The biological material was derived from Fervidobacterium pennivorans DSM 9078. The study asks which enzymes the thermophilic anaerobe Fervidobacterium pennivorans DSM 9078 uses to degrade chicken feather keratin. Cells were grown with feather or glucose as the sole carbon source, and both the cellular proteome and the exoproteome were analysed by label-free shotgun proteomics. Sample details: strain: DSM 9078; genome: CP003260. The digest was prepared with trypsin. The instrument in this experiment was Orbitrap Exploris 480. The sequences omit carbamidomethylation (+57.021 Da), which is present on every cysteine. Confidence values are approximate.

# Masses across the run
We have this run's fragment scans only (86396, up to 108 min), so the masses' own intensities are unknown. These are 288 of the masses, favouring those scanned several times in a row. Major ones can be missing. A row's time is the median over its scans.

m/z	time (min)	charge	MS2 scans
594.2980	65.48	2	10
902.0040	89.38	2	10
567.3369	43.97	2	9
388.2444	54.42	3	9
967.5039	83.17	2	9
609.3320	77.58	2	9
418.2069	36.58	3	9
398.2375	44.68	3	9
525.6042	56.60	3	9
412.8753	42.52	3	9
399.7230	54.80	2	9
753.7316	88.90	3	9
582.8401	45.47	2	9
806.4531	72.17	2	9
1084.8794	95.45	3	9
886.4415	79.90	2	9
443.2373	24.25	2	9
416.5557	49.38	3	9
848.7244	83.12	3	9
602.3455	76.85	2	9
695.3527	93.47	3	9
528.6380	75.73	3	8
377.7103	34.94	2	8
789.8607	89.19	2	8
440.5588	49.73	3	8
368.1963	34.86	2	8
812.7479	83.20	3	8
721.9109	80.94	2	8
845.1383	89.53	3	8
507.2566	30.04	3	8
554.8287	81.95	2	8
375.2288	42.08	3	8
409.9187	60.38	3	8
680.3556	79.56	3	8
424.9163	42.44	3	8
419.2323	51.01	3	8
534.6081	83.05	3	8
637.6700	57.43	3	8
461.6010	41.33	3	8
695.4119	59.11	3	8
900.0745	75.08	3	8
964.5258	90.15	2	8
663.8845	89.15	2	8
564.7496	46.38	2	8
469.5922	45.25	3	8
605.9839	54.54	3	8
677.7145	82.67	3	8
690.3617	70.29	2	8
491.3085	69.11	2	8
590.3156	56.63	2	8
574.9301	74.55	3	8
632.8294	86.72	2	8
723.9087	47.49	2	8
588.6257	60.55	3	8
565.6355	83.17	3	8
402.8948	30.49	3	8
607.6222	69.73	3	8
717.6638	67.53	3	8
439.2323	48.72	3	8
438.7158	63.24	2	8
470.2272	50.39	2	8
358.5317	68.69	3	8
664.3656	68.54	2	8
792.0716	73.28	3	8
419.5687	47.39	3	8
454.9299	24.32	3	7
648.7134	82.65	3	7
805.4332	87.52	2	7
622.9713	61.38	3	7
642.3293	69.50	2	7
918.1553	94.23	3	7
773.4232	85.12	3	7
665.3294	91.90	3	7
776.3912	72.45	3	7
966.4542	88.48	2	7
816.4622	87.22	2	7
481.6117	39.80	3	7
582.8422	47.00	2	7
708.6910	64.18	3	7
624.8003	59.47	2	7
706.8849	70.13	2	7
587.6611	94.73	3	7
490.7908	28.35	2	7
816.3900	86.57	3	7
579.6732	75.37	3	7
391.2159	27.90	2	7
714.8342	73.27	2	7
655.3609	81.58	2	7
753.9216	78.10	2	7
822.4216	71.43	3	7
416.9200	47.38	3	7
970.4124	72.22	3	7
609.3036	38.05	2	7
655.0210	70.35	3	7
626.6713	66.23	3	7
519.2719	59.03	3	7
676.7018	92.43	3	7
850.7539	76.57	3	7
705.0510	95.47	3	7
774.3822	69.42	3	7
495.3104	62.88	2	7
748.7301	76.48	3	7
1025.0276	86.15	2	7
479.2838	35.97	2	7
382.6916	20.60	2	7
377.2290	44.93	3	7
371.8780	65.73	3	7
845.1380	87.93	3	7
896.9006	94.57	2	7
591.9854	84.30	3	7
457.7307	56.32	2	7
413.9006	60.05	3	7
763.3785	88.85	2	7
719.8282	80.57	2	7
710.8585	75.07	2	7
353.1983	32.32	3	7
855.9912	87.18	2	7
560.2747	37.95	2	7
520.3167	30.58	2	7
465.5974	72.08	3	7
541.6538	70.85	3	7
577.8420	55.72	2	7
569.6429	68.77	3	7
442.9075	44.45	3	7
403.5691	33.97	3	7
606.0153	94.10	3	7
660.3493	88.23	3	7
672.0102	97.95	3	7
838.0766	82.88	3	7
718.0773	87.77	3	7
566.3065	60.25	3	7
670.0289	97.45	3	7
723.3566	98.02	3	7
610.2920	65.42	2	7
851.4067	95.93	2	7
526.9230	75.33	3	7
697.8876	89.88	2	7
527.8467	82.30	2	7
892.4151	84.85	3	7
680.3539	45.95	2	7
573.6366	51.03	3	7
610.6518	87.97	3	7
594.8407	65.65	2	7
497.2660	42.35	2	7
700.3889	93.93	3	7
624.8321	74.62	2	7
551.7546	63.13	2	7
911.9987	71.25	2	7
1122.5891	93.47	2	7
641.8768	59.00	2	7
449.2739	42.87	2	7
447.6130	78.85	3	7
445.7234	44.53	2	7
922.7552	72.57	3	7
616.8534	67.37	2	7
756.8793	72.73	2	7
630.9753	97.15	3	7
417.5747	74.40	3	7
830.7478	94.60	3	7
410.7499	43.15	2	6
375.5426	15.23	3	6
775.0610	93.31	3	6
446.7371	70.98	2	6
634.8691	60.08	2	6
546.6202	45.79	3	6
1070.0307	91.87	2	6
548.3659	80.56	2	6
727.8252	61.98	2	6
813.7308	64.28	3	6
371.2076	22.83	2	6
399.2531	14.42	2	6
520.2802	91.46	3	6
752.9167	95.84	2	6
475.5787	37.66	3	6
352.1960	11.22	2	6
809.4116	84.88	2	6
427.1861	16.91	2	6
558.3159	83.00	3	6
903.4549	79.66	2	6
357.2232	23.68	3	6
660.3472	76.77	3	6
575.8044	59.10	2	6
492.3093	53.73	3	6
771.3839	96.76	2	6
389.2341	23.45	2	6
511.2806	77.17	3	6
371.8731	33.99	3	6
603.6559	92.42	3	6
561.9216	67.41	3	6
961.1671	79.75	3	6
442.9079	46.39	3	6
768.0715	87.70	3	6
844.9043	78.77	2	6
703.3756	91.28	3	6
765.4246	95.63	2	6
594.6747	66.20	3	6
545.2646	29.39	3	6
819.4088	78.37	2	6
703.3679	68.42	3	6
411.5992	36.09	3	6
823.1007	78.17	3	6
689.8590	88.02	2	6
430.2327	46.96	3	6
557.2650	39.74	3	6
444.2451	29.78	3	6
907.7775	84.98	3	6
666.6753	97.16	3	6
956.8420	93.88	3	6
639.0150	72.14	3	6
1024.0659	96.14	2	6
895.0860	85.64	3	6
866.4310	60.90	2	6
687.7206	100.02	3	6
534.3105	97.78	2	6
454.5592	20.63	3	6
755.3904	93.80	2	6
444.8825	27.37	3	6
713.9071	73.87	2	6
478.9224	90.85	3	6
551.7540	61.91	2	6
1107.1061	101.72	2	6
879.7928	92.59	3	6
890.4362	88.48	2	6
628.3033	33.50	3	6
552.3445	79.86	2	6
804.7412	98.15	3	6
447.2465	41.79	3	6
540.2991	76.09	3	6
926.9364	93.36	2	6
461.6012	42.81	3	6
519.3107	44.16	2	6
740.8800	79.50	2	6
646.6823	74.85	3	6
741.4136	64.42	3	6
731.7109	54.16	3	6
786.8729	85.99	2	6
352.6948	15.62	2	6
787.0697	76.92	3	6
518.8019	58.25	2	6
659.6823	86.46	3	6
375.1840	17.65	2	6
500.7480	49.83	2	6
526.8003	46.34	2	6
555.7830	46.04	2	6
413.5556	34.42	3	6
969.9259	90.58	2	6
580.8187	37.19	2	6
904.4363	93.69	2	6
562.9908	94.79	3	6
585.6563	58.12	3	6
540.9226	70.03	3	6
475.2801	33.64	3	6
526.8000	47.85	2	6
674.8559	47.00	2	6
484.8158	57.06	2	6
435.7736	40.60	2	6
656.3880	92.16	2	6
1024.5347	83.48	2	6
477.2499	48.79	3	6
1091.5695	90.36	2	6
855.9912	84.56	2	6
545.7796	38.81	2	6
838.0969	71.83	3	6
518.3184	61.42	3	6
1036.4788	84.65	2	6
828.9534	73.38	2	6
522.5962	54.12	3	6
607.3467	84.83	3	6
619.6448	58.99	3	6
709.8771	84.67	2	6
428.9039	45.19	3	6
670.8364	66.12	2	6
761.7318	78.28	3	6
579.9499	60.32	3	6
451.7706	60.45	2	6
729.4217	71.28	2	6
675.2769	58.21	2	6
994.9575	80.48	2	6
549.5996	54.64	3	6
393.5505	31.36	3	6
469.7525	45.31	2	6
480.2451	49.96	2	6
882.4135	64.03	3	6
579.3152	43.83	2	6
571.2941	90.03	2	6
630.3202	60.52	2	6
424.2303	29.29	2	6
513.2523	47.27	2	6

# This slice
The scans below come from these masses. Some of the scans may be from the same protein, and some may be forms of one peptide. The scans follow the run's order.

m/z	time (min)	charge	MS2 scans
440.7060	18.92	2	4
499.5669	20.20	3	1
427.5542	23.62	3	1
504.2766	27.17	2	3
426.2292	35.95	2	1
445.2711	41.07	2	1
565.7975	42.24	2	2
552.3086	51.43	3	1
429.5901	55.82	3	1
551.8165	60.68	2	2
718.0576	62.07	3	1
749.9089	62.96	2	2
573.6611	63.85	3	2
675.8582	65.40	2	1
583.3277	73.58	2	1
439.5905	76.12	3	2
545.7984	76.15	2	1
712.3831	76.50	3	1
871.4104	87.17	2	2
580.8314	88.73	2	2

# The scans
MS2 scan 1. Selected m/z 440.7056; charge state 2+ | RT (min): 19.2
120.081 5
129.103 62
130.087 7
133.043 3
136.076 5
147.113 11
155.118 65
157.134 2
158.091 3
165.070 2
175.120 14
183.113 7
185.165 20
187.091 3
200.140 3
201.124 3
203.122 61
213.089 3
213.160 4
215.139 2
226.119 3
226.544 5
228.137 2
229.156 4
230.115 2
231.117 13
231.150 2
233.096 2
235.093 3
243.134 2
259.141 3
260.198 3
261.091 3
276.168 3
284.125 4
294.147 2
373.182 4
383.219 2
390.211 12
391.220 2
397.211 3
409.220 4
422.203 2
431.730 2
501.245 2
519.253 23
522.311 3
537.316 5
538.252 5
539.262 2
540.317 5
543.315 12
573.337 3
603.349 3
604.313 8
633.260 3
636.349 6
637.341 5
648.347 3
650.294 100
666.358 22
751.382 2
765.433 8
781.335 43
Hits:
1) VMMENTR - 0.99
From: PAS domain S-box/diguanylate cyclase (GGDEF) domain-containing protein (Ferpe_1131, H9UCI9)
Fragment ions:
- y1, 175.12
- y2, 276.17
- y3, 390.21
- y4, 519.25
- y5, 650.29
- y6, 781.34
- b2, 231.12
- y1-NH3, 158.09
- y2-NH3, 259.14
- y3-NH3, 373.18
- y4-H2O, 501.25
- a2, 203.12
- internal ME-CO, 233.10
- internal ME, 261.09

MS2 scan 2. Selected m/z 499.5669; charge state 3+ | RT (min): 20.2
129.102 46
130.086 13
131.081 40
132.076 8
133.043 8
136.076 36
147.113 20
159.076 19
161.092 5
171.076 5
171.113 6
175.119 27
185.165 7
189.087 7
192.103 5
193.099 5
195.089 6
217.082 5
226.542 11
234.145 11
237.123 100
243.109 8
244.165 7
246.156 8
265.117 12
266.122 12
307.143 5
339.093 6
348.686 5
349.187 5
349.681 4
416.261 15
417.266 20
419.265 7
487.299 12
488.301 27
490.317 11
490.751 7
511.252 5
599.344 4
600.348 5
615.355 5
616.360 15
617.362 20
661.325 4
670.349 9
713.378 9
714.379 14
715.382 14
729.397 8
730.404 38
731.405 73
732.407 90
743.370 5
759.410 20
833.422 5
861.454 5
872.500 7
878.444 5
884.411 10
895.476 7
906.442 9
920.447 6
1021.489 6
Hits:
1) SATSETSYHDAISK - 0.95
From: PAS domain S-box/diguanylate cyclase (GGDEF) domain-containing protein (Ferpe_1131, H9UCI9)
Fragment ions:
- y1, 147.11
- y2, 234.15
- y6, 670.35
- y7, 833.42
- y8, 920.45
- y9, 1021.49
- y9^2, 511.25
- b2, 159.08
- y1-H2O, 129.10
- y1-NH3, 130.09
- a2, 131.08
- Y immonium, 136.08

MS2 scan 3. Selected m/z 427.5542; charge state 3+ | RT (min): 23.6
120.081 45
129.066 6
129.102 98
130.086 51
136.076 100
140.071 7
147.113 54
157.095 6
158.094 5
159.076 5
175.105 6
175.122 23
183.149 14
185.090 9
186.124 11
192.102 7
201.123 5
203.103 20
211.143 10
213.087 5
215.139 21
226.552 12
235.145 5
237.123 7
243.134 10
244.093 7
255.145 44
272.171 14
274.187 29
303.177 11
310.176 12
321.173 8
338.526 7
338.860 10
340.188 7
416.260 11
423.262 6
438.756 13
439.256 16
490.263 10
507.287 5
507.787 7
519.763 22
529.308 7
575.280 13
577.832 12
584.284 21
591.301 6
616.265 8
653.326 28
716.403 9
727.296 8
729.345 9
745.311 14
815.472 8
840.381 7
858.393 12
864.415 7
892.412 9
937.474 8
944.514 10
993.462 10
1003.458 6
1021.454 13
Hits:
1) IETNERDLYK - 0.99
From: PAS domain S-box/diguanylate cyclase (GGDEF) domain-containing protein (Ferpe_1131, H9UCI9)
Fragment ions:
- y1, 147.11
- y2, 310.18
- y3, 423.26
- y7, 937.47
- y8^2, 519.76
- y9^2, 584.28
- b2, 243.13
- b7, 858.39
- y1-H2O, 129.10
- y1-NH3, 130.09
- y9-H2O^2, 575.28
- b7-H2O, 840.38
- a2, 215.14
- Y immonium, 136.08
Apparently also in the isolation window: KPLEVGDKLAGR [z=3] - y3 303.18, y4 416.26, y7 716.40, y8 815.47, y9 944.51

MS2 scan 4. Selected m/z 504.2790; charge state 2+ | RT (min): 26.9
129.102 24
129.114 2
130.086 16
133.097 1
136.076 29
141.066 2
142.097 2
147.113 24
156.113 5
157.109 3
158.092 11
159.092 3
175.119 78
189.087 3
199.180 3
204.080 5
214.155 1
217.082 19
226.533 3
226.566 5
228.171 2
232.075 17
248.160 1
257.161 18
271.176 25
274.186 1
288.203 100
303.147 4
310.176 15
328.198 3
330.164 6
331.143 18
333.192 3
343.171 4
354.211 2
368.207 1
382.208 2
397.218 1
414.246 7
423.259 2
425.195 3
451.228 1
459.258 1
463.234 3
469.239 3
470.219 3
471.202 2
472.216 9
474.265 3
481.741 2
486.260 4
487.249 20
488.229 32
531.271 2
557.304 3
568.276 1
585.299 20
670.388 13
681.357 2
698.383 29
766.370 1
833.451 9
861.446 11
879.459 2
Hits:
1) RADELLYK - 0.99
From: PAS domain S-box/diguanylate cyclase (GGDEF) domain-containing protein (Ferpe_1131, H9UCI9)
Fragment ions:
- y1, 147.11
- y2, 310.18
- y3, 423.26
- b3, 343.17
- b4, 472.22
- b5, 585.30
- b6, 698.38
- b7, 861.45
- y1-H2O, 129.10
- y1-NH3, 130.09
- b5-NH3, 568.28
- b6-NH3, 681.36
- a1, 129.11
- a5, 557.30
- a6, 670.39
- a7, 833.45
- Y immonium, 136.08

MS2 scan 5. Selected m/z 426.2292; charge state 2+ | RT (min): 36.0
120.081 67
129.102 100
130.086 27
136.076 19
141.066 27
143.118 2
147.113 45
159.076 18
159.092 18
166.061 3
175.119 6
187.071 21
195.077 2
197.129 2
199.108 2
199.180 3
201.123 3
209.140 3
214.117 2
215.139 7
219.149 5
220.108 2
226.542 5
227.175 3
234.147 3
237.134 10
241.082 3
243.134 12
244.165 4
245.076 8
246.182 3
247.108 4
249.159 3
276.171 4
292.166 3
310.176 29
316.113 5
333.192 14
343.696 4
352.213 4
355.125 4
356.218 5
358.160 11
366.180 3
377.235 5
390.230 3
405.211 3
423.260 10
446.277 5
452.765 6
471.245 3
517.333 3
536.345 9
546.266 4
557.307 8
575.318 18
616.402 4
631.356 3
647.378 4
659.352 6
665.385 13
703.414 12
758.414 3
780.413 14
Relative to scan 4, this peptide measures about 156.10 Da lighter. Shared peaks include that scan's y1, y2 and y3. Moved by the same mass: that scan's b3 to 187.07 (b2 here), b4 to 316.11 (b3 here).
Hits:
1) ADELLYK - 0.99
From: PAS domain S-box/diguanylate cyclase (GGDEF) domain-containing protein (Ferpe_1131, H9UCI9)
Fragment ions:
- y1, 147.11
- y2, 310.18
- y3, 423.26
- y4, 536.35
- y5, 665.39
- y6, 780.41
- b2, 187.07
- b3, 316.11
- y1-H2O, 129.10
- y1-NH3, 130.09
- y2-H2O, 292.17
- y5-H2O, 647.38
- a2, 159.08
- internal ELL, 356.22
- internal DEL, 358.16
- internal DELL, 471.25
- Y immonium, 136.08

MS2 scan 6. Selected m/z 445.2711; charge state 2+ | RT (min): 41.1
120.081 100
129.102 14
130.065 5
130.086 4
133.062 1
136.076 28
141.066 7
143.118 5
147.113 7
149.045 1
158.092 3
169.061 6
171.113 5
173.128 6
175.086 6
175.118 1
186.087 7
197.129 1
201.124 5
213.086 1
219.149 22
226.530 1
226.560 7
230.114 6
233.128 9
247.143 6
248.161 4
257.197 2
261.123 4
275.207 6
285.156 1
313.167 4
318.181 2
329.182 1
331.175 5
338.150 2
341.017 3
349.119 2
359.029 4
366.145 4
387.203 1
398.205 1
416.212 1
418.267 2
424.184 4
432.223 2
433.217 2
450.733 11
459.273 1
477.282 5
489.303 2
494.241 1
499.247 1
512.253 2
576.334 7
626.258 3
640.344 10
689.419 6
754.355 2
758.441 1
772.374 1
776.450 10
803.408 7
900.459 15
Hits:
1) ISISAGITK - 0.90
From: PAS domain S-box/diguanylate cyclase (GGDEF) domain-containing protein (Ferpe_1131, H9UCI9)
Fragment ions:
- y1, 147.11
- y2, 248.16
- y4, 418.27
- y5, 489.30
- y6, 576.33
- y7, 689.42
- y8, 776.45
- b2, 201.12
- y1-H2O, 129.10
- y1-NH3, 130.09
- y8-H2O, 758.44
- a2, 173.13

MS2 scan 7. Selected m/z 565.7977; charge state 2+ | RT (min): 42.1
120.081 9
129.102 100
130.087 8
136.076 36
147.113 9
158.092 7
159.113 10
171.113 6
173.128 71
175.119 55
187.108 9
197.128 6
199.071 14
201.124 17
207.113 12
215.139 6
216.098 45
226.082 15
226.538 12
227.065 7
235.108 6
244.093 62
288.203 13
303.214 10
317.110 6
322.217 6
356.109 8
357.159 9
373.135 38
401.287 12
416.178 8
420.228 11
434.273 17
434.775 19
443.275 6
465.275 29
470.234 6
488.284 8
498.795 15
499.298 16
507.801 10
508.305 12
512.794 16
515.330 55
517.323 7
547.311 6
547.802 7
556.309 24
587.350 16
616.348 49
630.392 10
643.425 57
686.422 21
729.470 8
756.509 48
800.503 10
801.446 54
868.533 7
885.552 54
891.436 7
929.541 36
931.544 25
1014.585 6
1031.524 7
Hits:
1) VSDNVPVCLK - 0.90
From: PAS domain S-box/diguanylate cyclase (GGDEF) domain-containing protein (Ferpe_1131, H9UCI9)
Fragment ions:
- y1, 147.11
- y3, 420.23
- y5, 616.35
- y9, 1031.52
- b2, 187.11
- b4, 416.18
- y1-H2O, 129.10
- y1-NH3, 130.09
- a2, 159.11
Apparently also in the isolation window: TVKDVVEAIR [z=2] - y1 175.12, b2 201.12, y2 288.20, y4 488.28, y5 587.35, y6 686.42, y7 801.45, y8 929.54

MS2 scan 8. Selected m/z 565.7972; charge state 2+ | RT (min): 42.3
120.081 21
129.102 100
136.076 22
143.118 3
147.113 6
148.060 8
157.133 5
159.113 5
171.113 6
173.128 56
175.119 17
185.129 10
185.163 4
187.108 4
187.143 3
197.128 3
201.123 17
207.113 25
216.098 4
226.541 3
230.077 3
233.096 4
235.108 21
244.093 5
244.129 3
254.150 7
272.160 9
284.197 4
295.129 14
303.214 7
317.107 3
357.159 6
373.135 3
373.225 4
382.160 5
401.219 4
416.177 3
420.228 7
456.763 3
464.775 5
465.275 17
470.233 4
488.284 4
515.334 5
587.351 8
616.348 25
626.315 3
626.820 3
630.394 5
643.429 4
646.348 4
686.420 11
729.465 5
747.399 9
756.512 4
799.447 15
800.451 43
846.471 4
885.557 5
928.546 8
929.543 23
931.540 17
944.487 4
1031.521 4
Same precursor as scan 7 and at about the same time. The peaks in common include scan 7's b2, b4, y1, y3, y5 and y9.
Hits:
1) VSDNVPVCLK - 0.90
From: PAS domain S-box/diguanylate cyclase (GGDEF) domain-containing protein (Ferpe_1131, H9UCI9)
Fragment ions:
- y1, 147.11
- y3, 420.23
- y5, 616.35
- y8, 944.49
- y9, 1031.52
- b2, 187.11
- b4, 416.18
- y1-H2O, 129.10
- a2, 159.11
Apparently also in the isolation window: TVKDVVEAIR [z=2] - y1 175.12, b2 201.12, y4 488.28, y5 587.35, y6 686.42, y8 929.54

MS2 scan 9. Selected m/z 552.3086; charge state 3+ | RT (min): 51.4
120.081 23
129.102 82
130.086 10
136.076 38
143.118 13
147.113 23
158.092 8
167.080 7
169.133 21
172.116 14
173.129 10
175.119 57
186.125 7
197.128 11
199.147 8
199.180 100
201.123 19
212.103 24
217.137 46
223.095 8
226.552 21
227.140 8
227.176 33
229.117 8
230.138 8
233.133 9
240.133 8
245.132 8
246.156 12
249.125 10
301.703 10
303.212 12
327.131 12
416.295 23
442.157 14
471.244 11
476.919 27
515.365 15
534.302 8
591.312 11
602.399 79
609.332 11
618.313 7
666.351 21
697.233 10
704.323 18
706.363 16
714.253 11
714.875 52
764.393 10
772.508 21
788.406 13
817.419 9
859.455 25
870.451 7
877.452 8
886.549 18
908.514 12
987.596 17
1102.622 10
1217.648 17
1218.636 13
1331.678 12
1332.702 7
Hits:
1) ILPNDDTNGISVLKR - 0.99
From: PAS domain S-box/diguanylate cyclase (GGDEF) domain-containing protein (Ferpe_1131, H9UCI9)
Fragment ions:
- y1, 175.12
- y2, 303.21
- y3, 416.30
- y4, 515.37
- y5, 602.40
- y5^2, 301.70
- y7, 772.51
- y8, 886.55
- y9, 987.60
- y10, 1102.62
- y11, 1217.65
- y11^2, 609.33
- y12, 1331.68
- y12^2, 666.35
- y13^2, 714.88
- y13^3, 476.92
- b2, 227.18
- y1-NH3, 158.09
- y13-NH3^2, 706.36
- a2, 199.18
- internal IS-CO, 173.13
- internal IS, 201.12
- internal PN, 212.10
- internal PND, 327.13
- internal PNDD, 442.16

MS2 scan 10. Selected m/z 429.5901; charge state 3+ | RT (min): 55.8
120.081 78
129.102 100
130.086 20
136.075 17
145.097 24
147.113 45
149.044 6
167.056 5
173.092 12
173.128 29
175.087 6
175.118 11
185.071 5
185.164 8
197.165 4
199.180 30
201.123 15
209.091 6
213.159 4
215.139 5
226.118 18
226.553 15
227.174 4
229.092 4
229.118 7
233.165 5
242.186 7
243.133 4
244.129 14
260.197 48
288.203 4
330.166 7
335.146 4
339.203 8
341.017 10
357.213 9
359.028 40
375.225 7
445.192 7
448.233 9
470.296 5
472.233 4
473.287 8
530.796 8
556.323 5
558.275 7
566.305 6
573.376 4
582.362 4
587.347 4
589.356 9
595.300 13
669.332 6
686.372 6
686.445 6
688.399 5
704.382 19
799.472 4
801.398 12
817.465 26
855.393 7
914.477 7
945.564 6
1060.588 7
Hits:
1) IIDKLDTLDIK - 0.99
From: PAS domain S-box/diguanylate cyclase (GGDEF) domain-containing protein (Ferpe_1131, H9UCI9)
Fragment ions:
- y1, 147.11
- y2, 260.20
- y3, 375.23
- y5, 589.36
- y6, 704.38
- y7, 817.47
- y8, 945.56
- y8^2, 473.29
- y9, 1060.59
- y9^2, 530.80
- b2, 227.17
- b4, 470.30
- y1-H2O, 129.10
- y1-NH3, 130.09
- y2-H2O, 242.19
- y3-H2O, 357.21
- y6-H2O, 686.37
- a2, 199.18
- internal LDT, 330.17
- internal DTLD, 445.19

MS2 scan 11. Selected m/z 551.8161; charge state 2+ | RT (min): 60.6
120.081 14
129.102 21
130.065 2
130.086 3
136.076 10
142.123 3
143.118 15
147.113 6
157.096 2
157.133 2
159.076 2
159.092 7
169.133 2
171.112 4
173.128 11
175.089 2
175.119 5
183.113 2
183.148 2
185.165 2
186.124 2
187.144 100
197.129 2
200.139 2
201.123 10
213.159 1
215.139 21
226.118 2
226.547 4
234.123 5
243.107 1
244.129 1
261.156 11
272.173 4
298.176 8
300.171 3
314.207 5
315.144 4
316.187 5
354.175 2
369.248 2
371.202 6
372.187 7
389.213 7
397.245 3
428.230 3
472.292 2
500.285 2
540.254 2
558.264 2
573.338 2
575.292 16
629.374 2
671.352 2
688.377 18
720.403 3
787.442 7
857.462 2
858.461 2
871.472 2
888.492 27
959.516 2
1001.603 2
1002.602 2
Hits:
1) TITVLWQNK - 0.99
From: PAS domain S-box/diguanylate cyclase (GGDEF) domain-containing protein (Ferpe_1131, H9UCI9)
Fragment ions:
- y1, 147.11
- y2, 261.16
- y3, 389.21
- y4, 575.29
- y5, 688.38
- y6, 787.44
- y7, 888.49
- b2, 215.14
- b3, 316.19
- y1-H2O, 129.10
- y1-NH3, 130.09
- y2-NH3, 244.13
- y3-H2O, 371.20
- y3-NH3, 372.19
- y4-NH3, 558.26
- y5-NH3, 671.35
- y7-NH3, 871.47
- b2-H2O, 197.13
- b3-H2O, 298.18
- b4-H2O, 397.25
- a2, 187.14
- internal TV-CO, 173.13
- internal TV-H2O, 183.11
- internal VL-CO, 185.17
- internal TV, 201.12
- internal VL, 213.16
- internal QN, 243.11
- internal LW-CO, 272.17
- internal LW, 300.17
- internal ITV, 314.21
- internal WQ, 315.14
- internal LWQ, 428.23
- internal TVLW, 500.29
- W immonium, 159.09

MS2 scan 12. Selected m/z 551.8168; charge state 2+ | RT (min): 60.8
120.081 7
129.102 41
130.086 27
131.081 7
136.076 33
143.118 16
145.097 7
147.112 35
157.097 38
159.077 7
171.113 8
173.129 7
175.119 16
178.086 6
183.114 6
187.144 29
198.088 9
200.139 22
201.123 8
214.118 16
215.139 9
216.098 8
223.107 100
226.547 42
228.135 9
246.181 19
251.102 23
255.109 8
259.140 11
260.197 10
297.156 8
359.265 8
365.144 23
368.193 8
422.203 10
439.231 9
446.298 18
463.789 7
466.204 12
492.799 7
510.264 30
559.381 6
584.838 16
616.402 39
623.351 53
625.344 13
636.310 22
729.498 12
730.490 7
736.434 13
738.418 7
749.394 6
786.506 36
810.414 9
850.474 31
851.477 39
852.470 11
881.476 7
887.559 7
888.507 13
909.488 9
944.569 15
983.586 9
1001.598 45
Same precursor as scan 11 and at about the same time. The peaks in common include scan 11's b2, y1 and y7.
Hits:
1) TITVLWQNK - 0.75
From: PAS domain S-box/diguanylate cyclase (GGDEF) domain-containing protein (Ferpe_1131, H9UCI9), if the peptide is right
Fragment ions:
- y1, 147.11
- y7, 888.51
- b2, 215.14
- y1-H2O, 129.10
- y1-NH3, 130.09
- y8-H2O, 983.59
- a2, 187.14
Apparently also in the isolation window: VGGTGLGLSIVK [z=2] - b2 157.10, b3 214.12, y2 246.18, y3 359.27, y4 446.30, y5 559.38, y6 616.40, y8 786.51, y9 887.56, y11 1001.60

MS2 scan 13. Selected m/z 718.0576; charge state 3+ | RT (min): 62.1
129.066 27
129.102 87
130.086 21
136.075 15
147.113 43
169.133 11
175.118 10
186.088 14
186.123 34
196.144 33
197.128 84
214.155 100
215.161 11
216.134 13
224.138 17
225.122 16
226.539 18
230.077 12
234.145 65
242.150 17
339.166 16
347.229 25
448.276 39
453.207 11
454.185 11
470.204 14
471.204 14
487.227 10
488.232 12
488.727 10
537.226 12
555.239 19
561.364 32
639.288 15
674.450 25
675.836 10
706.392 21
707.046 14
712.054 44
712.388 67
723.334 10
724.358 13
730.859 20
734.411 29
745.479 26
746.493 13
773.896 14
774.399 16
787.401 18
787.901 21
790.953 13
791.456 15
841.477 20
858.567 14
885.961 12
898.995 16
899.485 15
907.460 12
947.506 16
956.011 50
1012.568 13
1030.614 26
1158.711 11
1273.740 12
Hits:
1) QINDTLGHDKGDLAIITLSK - 0.99
From: PAS domain S-box/diguanylate cyclase (GGDEF) domain-containing protein (Ferpe_1131, H9UCI9)
Fragment ions:
- y1, 147.11
- y2, 234.15
- y3, 347.23
- y4, 448.28
- y5, 561.36
- y6, 674.45
- y7, 745.48
- y8, 858.57
- y10, 1030.61
- y11, 1158.71
- y12, 1273.74
- y14^2, 734.41
- y15^2, 790.95
- y16^2, 841.48
- y17^2, 899.00
- y18^2, 956.01
- b2, 242.15
- y1-H2O, 129.10
- y1-NH3, 130.09
- y2-H2O, 216.13
- y18-NH3^2, 947.51
- b2-H2O, 224.14
- b2-NH3, 225.12
- b3-NH3, 339.17
- b4-H2O, 453.21
- b5-NH3, 555.24
- b7-H2O, 724.36
- b9-H2O^2, 488.73
- b12-NH3^2, 639.29
- b14-H2O^2, 730.86
- b15-H2O^2, 787.40
- b15-NH3^2, 787.90
- a2, 214.16
- precursor-H2O^3, 712.05
- precursor-NH3^3, 712.39
- internal KG, 186.12
- internal ND, 230.08
- a2 isotope, 215.16
- y15^2 isotope, 791.46

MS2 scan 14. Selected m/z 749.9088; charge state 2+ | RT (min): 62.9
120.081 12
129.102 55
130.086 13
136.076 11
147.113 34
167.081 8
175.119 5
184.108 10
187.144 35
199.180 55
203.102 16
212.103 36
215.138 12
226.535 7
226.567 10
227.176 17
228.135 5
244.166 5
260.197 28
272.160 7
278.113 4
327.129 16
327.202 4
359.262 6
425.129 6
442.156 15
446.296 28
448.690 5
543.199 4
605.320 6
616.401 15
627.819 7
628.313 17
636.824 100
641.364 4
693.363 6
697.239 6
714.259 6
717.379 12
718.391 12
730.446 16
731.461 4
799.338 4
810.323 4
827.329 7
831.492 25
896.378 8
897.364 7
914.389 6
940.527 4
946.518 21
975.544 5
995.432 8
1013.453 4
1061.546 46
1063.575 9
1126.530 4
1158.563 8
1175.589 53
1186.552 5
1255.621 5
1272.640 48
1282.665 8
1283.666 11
Compared with scan 9, the neutral mass is about 156.10 Da lighter. The peaks in common include that scan's b2. Moved by the same mass: that scan's y2 to 147.11 (y1 here), y3 to 260.20 (y2 here), y4 to 359.26 (y3 here), y5 to 446.30 (y4 here), y7 to 616.40 (y6 here).
Hits:
1) ILPNDDTNGISVLK - 0.99
From: PAS domain S-box/diguanylate cyclase (GGDEF) domain-containing protein (Ferpe_1131, H9UCI9)
Fragment ions:
- y1, 147.11
- y2, 260.20
- y3, 359.26
- y4, 446.30
- y6, 616.40
- y7, 730.45
- y8, 831.49
- y9, 946.52
- y10, 1061.55
- y11, 1175.59
- y12, 1272.64
- y12^2, 636.82
- y13^2, 693.36
- b2, 227.18
- y1-H2O, 129.10
- y1-NH3, 130.09
- y11-NH3, 1158.56
- y12-NH3, 1255.62
- y12-H2O^2, 627.82
- y12-NH3^2, 628.31
- a2, 199.18
- internal PN-CO, 184.11
- internal PN, 212.10
- internal PND, 327.13
- internal PNDD, 442.16

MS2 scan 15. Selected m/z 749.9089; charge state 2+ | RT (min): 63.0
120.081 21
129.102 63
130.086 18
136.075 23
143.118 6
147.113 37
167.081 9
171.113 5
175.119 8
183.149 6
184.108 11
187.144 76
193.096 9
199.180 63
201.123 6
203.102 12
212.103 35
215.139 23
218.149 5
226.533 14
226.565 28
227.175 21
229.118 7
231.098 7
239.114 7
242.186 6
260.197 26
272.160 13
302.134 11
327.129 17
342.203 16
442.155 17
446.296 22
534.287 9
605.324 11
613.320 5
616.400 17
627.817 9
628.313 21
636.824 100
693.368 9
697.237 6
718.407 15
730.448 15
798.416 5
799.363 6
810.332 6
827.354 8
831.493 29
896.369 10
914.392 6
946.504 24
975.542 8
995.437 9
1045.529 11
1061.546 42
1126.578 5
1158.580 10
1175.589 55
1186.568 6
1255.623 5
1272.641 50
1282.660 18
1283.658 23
The same precursor as scan 14 and at about the same time. The peaks in common include that scan's y6, y7, y8, y10, y11, y12, y12^2 and y13^2.
Hits:
1) ILPNDDTNGISVLK - 0.99
From: PAS domain S-box/diguanylate cyclase (GGDEF) domain-containing protein (Ferpe_1131, H9UCI9)
Fragment ions:
- y1, 147.11
- y2, 260.20
- y4, 446.30
- y6, 616.40
- y7, 730.45
- y8, 831.49
- y10, 1061.55
- y11, 1175.59
- y12, 1272.64
- y12^2, 636.82
- y13^2, 693.37
- b2, 227.18
- y1-H2O, 129.10
- y1-NH3, 130.09
- y2-H2O, 242.19
- y12-NH3, 1255.62
- y12-H2O^2, 627.82
- y12-NH3^2, 628.31
- a2, 199.18
- internal GI-CO, 143.12
- internal GI, 171.11
- internal PN-CO, 184.11
- internal IS, 201.12
- internal PN, 212.10
- internal PND, 327.13
- internal PNDD, 442.16

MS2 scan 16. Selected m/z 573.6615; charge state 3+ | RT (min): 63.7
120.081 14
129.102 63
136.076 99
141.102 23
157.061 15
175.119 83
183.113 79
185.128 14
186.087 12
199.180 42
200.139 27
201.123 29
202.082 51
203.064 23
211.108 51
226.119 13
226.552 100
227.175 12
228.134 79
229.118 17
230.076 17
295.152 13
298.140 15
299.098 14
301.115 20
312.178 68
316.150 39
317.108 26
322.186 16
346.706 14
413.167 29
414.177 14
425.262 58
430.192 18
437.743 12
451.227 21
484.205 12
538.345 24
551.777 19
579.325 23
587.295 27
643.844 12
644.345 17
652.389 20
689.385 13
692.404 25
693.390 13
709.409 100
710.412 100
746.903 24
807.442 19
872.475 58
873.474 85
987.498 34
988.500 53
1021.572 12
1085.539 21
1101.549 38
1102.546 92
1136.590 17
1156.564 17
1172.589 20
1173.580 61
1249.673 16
Relative to scan 10, this peptide measures about 432.21 Da heavier. Recurring here: that scan's b2. Shifted by that mass: scan 10's y1 to 579.33 (y4 here), y2 to 692.40 (y5 here), y3 to 807.44 (y6 here), y5 to 1021.57 (y8 here), y6 to 1136.59 (y9 here).
Hits:
1) IIDKLDTLDIKEFR - 0.99
From: PAS domain S-box/diguanylate cyclase (GGDEF) domain-containing protein (Ferpe_1131, H9UCI9)
Fragment ions:
- y1, 175.12
- y2, 322.19
- y3, 451.23
- y3^2, 226.12
- y4, 579.33
- y5, 692.40
- y5^2, 346.71
- y6, 807.44
- y8, 1021.57
- y9, 1136.59
- y10, 1249.67
- y11^2, 689.39
- y12^2, 746.90
- b2, 227.18
- a2, 199.18
- F immonium, 120.08
Apparently also in the isolation window: LNSDLANDYGNLLHR [z=3] - b2 228.13, y2 312.18, y3 425.26, b4 430.19, y4 538.35, y5 652.39, y6 709.41, y7 872.48, y8 987.50

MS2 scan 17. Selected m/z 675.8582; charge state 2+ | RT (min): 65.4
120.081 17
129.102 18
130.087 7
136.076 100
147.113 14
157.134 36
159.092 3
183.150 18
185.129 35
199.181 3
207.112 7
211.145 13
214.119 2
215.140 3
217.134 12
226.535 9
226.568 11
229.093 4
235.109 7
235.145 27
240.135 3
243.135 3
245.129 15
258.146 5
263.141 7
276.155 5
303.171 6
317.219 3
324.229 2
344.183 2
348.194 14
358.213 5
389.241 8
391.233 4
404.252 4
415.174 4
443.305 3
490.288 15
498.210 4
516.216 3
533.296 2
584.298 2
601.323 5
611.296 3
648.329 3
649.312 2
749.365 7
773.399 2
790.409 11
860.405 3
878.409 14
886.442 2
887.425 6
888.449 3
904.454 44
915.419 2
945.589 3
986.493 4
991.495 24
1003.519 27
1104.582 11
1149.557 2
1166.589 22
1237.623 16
Hits:
1) IAYVNNWTLEK - 0.99
From: PAS domain S-box/diguanylate cyclase (GGDEF) domain-containing protein (Ferpe_1131, H9UCI9)
Fragment ions:
- y1, 147.11
- y2, 276.16
- y3, 389.24
- y4, 490.29
- y6, 790.41
- y7, 904.45
- y8, 1003.52
- y9, 1166.59
- y10, 1237.62
- b2, 185.13
- b3, 348.19
- y1-H2O, 129.10
- y1-NH3, 130.09
- y2-H2O, 258.15
- y7-H2O, 886.44
- y7-NH3, 887.43
- y8-NH3, 986.49
- y9-NH3, 1149.56
- a2, 157.13
- internal AY-CO, 207.11
- internal VN, 214.12
- internal TL, 215.14
- internal NN, 229.09
- internal AY, 235.11
- internal YV-CO, 235.15
- internal LE, 243.14
- internal YV, 263.14
- internal TLE, 344.18
- internal NNW, 415.17
- Y immonium, 136.08
- W immonium, 159.09
Apparently also in the isolation window: FPIIETDESGIK [z=2] - b2 245.13, y3 317.22, b3 358.21, y4 404.25, y5 533.30, y7 749.37, y8 878.41, y9 991.50, y10 1104.58

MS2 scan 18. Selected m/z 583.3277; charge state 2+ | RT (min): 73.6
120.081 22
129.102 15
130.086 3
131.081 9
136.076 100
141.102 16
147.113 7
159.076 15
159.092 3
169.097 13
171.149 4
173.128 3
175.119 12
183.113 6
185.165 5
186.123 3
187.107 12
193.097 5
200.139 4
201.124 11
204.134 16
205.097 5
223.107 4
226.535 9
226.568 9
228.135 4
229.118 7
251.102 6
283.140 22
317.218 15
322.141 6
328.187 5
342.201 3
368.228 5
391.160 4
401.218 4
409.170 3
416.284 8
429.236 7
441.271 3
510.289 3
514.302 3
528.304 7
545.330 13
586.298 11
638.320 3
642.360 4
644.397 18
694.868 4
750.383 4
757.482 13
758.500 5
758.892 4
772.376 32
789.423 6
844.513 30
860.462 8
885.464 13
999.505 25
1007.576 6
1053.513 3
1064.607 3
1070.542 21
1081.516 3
Hits:
1) TGYSLVEVLGK - 0.99
From: PAS domain S-box/diguanylate cyclase (GGDEF) domain-containing protein (Ferpe_1131, H9UCI9)
Fragment ions:
- y1, 147.11
- y2, 204.13
- y3, 317.22
- y4, 416.28
- y5, 545.33
- y6, 644.40
- y7, 757.48
- y8, 844.51
- y9, 1007.58
- y10, 1064.61
- b2, 159.08
- b3, 322.14
- b4, 409.17
- y1-H2O, 129.10
- y1-NH3, 130.09
- y2-H2O, 186.12
- y2-NH3, 187.11
- y5-NH3, 528.30
- b4-H2O, 391.16
- a2, 131.08
- internal SL-CO, 173.13
- internal SL-H2O, 183.11
- internal SL, 201.12
- internal YS-CO, 223.11
- internal VE, 229.12
- internal YS, 251.10
- internal VEV, 328.19
- internal LVE, 342.20
- internal SLVE, 429.24
- internal LVEV, 441.27
- Y immonium, 136.08

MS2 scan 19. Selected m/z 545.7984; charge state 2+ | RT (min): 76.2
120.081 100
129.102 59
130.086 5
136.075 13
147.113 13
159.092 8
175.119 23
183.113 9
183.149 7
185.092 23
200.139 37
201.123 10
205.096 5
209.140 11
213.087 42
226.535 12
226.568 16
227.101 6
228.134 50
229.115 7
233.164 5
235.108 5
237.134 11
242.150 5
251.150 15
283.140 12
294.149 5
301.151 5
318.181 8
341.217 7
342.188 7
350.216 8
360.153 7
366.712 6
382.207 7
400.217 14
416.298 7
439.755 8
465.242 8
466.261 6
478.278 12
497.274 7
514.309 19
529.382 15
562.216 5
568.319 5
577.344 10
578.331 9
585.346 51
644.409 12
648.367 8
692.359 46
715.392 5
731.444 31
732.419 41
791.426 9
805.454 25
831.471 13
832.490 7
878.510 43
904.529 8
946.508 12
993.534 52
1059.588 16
Hits:
1) PDFSDIIKR - 0.99
From: PAS domain S-box/diguanylate cyclase (GGDEF) domain-containing protein (Ferpe_1131, H9UCI9)
Fragment ions:
- y1, 175.12
- y3, 416.30
- y4, 529.38
- y5, 644.41
- y6, 731.44
- y7, 878.51
- y7^2, 439.76
- y8, 993.53
- y8^2, 497.27
- b2, 213.09
- b3, 360.15
- b5, 562.22
- a2, 185.09
- F immonium, 120.08

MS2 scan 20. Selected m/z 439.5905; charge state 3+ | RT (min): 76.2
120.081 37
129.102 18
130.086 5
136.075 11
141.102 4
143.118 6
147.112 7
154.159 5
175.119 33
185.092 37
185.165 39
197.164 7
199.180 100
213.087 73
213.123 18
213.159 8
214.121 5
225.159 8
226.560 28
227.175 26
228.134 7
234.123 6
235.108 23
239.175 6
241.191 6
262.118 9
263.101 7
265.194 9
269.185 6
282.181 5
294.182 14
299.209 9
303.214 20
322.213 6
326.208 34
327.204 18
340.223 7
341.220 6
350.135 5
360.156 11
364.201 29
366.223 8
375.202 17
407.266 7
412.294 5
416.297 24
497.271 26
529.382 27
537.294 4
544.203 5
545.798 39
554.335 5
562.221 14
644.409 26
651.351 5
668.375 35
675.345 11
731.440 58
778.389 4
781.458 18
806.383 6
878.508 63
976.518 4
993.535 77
Against scan 19, this peptide measures about 226.17 Da heavier. The peaks in common include that scan's y1, y3, y4, y5, y6, y7, y8 and y8^2.
Hits:
1) ILPDFSDIIKR - 0.99
From: PAS domain S-box/diguanylate cyclase (GGDEF) domain-containing protein (Ferpe_1131, H9UCI9)
Fragment ions:
- y1, 175.12
- y2, 303.21
- y3, 416.30
- y4, 529.38
- y4^2, 265.19
- y5, 644.41
- y6, 731.44
- y6^2, 366.22
- y7, 878.51
- y8, 993.54
- y8^2, 497.27
- y9^2, 545.80
- y9^3, 364.20
- b2, 227.18
- a2, 199.18
- internal PD-CO, 185.09
- internal PD, 213.09
- internal FS, 235.11
- internal DF, 263.10
- internal DFS, 350.14
- internal PDF, 360.16
- F immonium, 120.08

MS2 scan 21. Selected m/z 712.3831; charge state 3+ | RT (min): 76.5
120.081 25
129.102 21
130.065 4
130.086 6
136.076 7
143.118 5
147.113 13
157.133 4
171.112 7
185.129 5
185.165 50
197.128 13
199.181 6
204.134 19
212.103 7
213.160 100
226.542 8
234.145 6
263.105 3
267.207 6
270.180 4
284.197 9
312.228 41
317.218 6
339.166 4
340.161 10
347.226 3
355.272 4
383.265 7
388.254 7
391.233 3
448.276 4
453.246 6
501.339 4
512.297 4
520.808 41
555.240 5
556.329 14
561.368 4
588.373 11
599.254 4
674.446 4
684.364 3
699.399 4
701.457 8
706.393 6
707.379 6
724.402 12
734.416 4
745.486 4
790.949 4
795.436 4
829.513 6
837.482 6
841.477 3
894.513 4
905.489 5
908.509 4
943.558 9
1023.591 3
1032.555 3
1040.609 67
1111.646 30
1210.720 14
Against scan 13, the neutral mass is about 17.02 Da lighter. The peaks in common include scan 13's y3, y4, y5, y6, y7, y14^2, y15^2 and y16^2.
Hits:
1) [Gln->pyro-Glu]-QINDTLGHDKGDLAIITLSK - 0.90
From: PAS domain S-box/diguanylate cyclase (GGDEF) domain-containing protein (Ferpe_1131, H9UCI9)
Fragment ions:
- y1, 147.11
- y2, 234.15
- y3, 347.23
- y4, 448.28
- y5, 561.37
- y6, 674.45
- y7, 745.49
- y14^2, 734.42
- y15^2, 790.95
- y16^2, 841.48
- b3, 339.17
- b5, 555.24
- y1-H2O, 129.10
- y1-NH3, 130.09
- a2, 197.13
Apparently also in the isolation window: VLVAPNQLSLAIGK [z=2] - y2 204.13, b2 213.16, b3 312.23, y3 317.22, b4 383.27, y4 388.25, y5 501.34, y6 588.37, y7 701.46, y8 829.51, y9 943.56, y10 1040.61, y11 1111.65, y12 1210.72

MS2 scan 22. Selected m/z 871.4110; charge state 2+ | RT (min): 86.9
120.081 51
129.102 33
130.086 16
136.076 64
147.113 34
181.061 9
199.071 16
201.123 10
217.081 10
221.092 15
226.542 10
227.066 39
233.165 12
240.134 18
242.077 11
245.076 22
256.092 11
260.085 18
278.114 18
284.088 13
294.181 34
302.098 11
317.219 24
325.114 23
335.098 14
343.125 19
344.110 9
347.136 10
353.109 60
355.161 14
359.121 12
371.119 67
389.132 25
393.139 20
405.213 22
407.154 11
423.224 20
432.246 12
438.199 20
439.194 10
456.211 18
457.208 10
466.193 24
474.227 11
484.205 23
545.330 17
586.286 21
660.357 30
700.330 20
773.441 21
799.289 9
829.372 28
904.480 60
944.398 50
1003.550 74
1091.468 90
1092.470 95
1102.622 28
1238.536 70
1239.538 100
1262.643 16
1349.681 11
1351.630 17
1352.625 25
Hits:
1) YGGDSCVVMIDLDGLK - 0.99
From: PAS domain S-box/diguanylate cyclase (GGDEF) domain-containing protein (Ferpe_1131, H9UCI9)
Fragment ions:
- y1, 147.11
- y3, 317.22
- y4, 432.25
- y5, 545.33
- y6, 660.36
- y7, 773.44
- y8, 904.48
- y9, 1003.55
- y10, 1102.62
- y11, 1262.64
- y12, 1349.68
- b2, 221.09
- b3, 278.11
- b4, 393.14
- y1-H2O, 129.10
- y1-NH3, 130.09
- internal SCV, 347.14
- Y immonium, 136.08
Apparently also in the isolation window: EDGSLFFDENYEFK [z=2] - b2 245.08, y2 294.18, b3 302.10, b4 389.13, y3 423.22, y4 586.29, y5 700.33, y6 829.37, y7 944.40, y8 1091.47, y9 1238.54, y10 1351.63

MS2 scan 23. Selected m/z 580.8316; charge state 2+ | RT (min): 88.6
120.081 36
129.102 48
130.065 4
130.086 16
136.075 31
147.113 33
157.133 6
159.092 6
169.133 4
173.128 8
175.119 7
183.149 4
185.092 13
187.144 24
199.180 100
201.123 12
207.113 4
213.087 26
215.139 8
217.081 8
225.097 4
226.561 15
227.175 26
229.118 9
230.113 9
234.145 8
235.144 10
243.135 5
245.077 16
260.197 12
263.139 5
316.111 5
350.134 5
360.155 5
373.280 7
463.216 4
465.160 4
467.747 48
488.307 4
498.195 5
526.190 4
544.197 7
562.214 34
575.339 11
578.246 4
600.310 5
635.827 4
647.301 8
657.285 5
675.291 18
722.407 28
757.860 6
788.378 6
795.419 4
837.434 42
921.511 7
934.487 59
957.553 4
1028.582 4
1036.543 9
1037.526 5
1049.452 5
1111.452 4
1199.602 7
Relative to scan 20, the neutral mass is about 156.10 Da lighter. Shared peaks include that scan's b2. Shifted by that mass: that scan's y2 to 147.11 (y1 here), y3 to 260.20 (y2 here), y4 to 373.28 (y3 here), y5 to 488.31 (y4 here), y6 to 575.34 (y5 here).
Hits:
1) ILPDFSDIIK - 0.99
From: PAS domain S-box/diguanylate cyclase (GGDEF) domain-containing protein (Ferpe_1131, H9UCI9)
Fragment ions:
- y1, 147.11
- y2, 260.20
- y3, 373.28
- y4, 488.31
- y5, 575.34
- y6, 722.41
- y7, 837.43
- y8, 934.49
- y8^2, 467.75
- b2, 227.18
- b7, 788.38
- y1-H2O, 129.10
- y1-NH3, 130.09
- a2, 199.18
- internal PD-CO, 185.09
- internal DI-CO, 201.12
- internal PD, 213.09
- internal DI, 229.12
- internal DFS, 350.13
- internal PDF, 360.16
- internal FSDI, 463.22
- internal DFSD, 465.16
- internal PDFSD, 562.21
- F immonium, 120.08

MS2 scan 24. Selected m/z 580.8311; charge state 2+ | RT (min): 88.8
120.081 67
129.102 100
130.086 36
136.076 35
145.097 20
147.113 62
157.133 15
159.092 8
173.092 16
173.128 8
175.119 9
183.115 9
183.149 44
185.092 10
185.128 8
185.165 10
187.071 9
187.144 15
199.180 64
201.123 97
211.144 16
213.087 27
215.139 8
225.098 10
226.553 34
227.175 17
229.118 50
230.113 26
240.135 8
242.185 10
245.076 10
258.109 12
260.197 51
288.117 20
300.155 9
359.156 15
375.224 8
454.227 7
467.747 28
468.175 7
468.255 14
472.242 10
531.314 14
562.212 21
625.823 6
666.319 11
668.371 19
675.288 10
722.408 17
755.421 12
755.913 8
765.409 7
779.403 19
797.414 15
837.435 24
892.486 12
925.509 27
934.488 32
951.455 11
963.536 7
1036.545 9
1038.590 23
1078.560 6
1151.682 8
Same precursor as scan 23 and at about the same time. Shared peaks include scan 23's b2, y1, y2, y6, y7, y8 and y8^2.
Hits:
1) ILPDFSDIIK - 0.98
From: PAS domain S-box/diguanylate cyclase (GGDEF) domain-containing protein (Ferpe_1131, H9UCI9)
Fragment ions:
- y1, 147.11
- y2, 260.20
- y6, 722.41
- y7, 837.44
- y8, 934.49
- y8^2, 467.75
- b2, 227.18
- y1-H2O, 129.10
- y1-NH3, 130.09
- y2-H2O, 242.19
- a2, 199.18
- internal PDFSD, 562.21
- F immonium, 120.08

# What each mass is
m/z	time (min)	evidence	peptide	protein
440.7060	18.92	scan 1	VMMENTR	PAS domain S-box/diguanylate cyclase (GGDEF) domain-containing protein (H9UCI9)
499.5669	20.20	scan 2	SATSETSYHDAISK	PAS domain S-box/diguanylate cyclase (GGDEF) domain-containing protein (H9UCI9)
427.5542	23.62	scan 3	IETNERDLYK	PAS domain S-box/diguanylate cyclase (GGDEF) domain-containing protein (H9UCI9)
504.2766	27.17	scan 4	RADELLYK	PAS domain S-box/diguanylate cyclase (GGDEF) domain-containing protein (H9UCI9)
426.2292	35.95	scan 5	ADELLYK	PAS domain S-box/diguanylate cyclase (GGDEF) domain-containing protein (H9UCI9)
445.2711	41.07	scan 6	ISISAGITK	PAS domain S-box/diguanylate cyclase (GGDEF) domain-containing protein (H9UCI9)
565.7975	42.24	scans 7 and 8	VSDNVPVCLK	PAS domain S-box/diguanylate cyclase (GGDEF) domain-containing protein (H9UCI9)
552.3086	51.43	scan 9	ILPNDDTNGISVLKR	PAS domain S-box/diguanylate cyclase (GGDEF) domain-containing protein (H9UCI9)
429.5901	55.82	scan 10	IIDKLDTLDIK	PAS domain S-box/diguanylate cyclase (GGDEF) domain-containing protein (H9UCI9)
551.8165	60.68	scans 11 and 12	TITVLWQNK	PAS domain S-box/diguanylate cyclase (GGDEF) domain-containing protein (H9UCI9)
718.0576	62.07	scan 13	QINDTLGHDKGDLAIITLSK	PAS domain S-box/diguanylate cyclase (GGDEF) domain-containing protein (H9UCI9)
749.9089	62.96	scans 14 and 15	ILPNDDTNGISVLK	PAS domain S-box/diguanylate cyclase (GGDEF) domain-containing protein (H9UCI9)
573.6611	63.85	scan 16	IIDKLDTLDIKEFR	PAS domain S-box/diguanylate cyclase (GGDEF) domain-containing protein (H9UCI9)
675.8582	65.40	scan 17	IAYVNNWTLEK	PAS domain S-box/diguanylate cyclase (GGDEF) domain-containing protein (H9UCI9)
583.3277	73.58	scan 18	TGYSLVEVLGK	PAS domain S-box/diguanylate cyclase (GGDEF) domain-containing protein (H9UCI9)
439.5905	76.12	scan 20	ILPDFSDIIKR	PAS domain S-box/diguanylate cyclase (GGDEF) domain-containing protein (H9UCI9)
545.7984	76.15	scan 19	PDFSDIIKR	PAS domain S-box/diguanylate cyclase (GGDEF) domain-containing protein (H9UCI9)
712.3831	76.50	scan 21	[Gln->pyro-Glu]-QINDTLGHDKGDLAIITLSK	PAS domain S-box/diguanylate cyclase (GGDEF) domain-containing protein (H9UCI9)
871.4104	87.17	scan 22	YGGDSCVVMIDLDGLK	PAS domain S-box/diguanylate cyclase (GGDEF) domain-containing protein (H9UCI9)
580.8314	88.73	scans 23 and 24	ILPDFSDIIK	PAS domain S-box/diguanylate cyclase (GGDEF) domain-containing protein (H9UCI9)

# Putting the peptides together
- Scans 1, 2, 3, 4, 5, 6, 7, 8, 9, 10, 11, 13, 14, 15, 16, 17, 18, 19, 20, 21, 22, 23 and 24: 19 peptides of PAS domain S-box/diguanylate cyclase (GGDEF) domain-containing protein (Ferpe_1131, H9UCI9). These scans cover residues 39-48, 56-66, 142-163, 207-215, 251-264, 297-306, 389-431 and 463-507 of its 529 residues. Scan 12 may belong here too.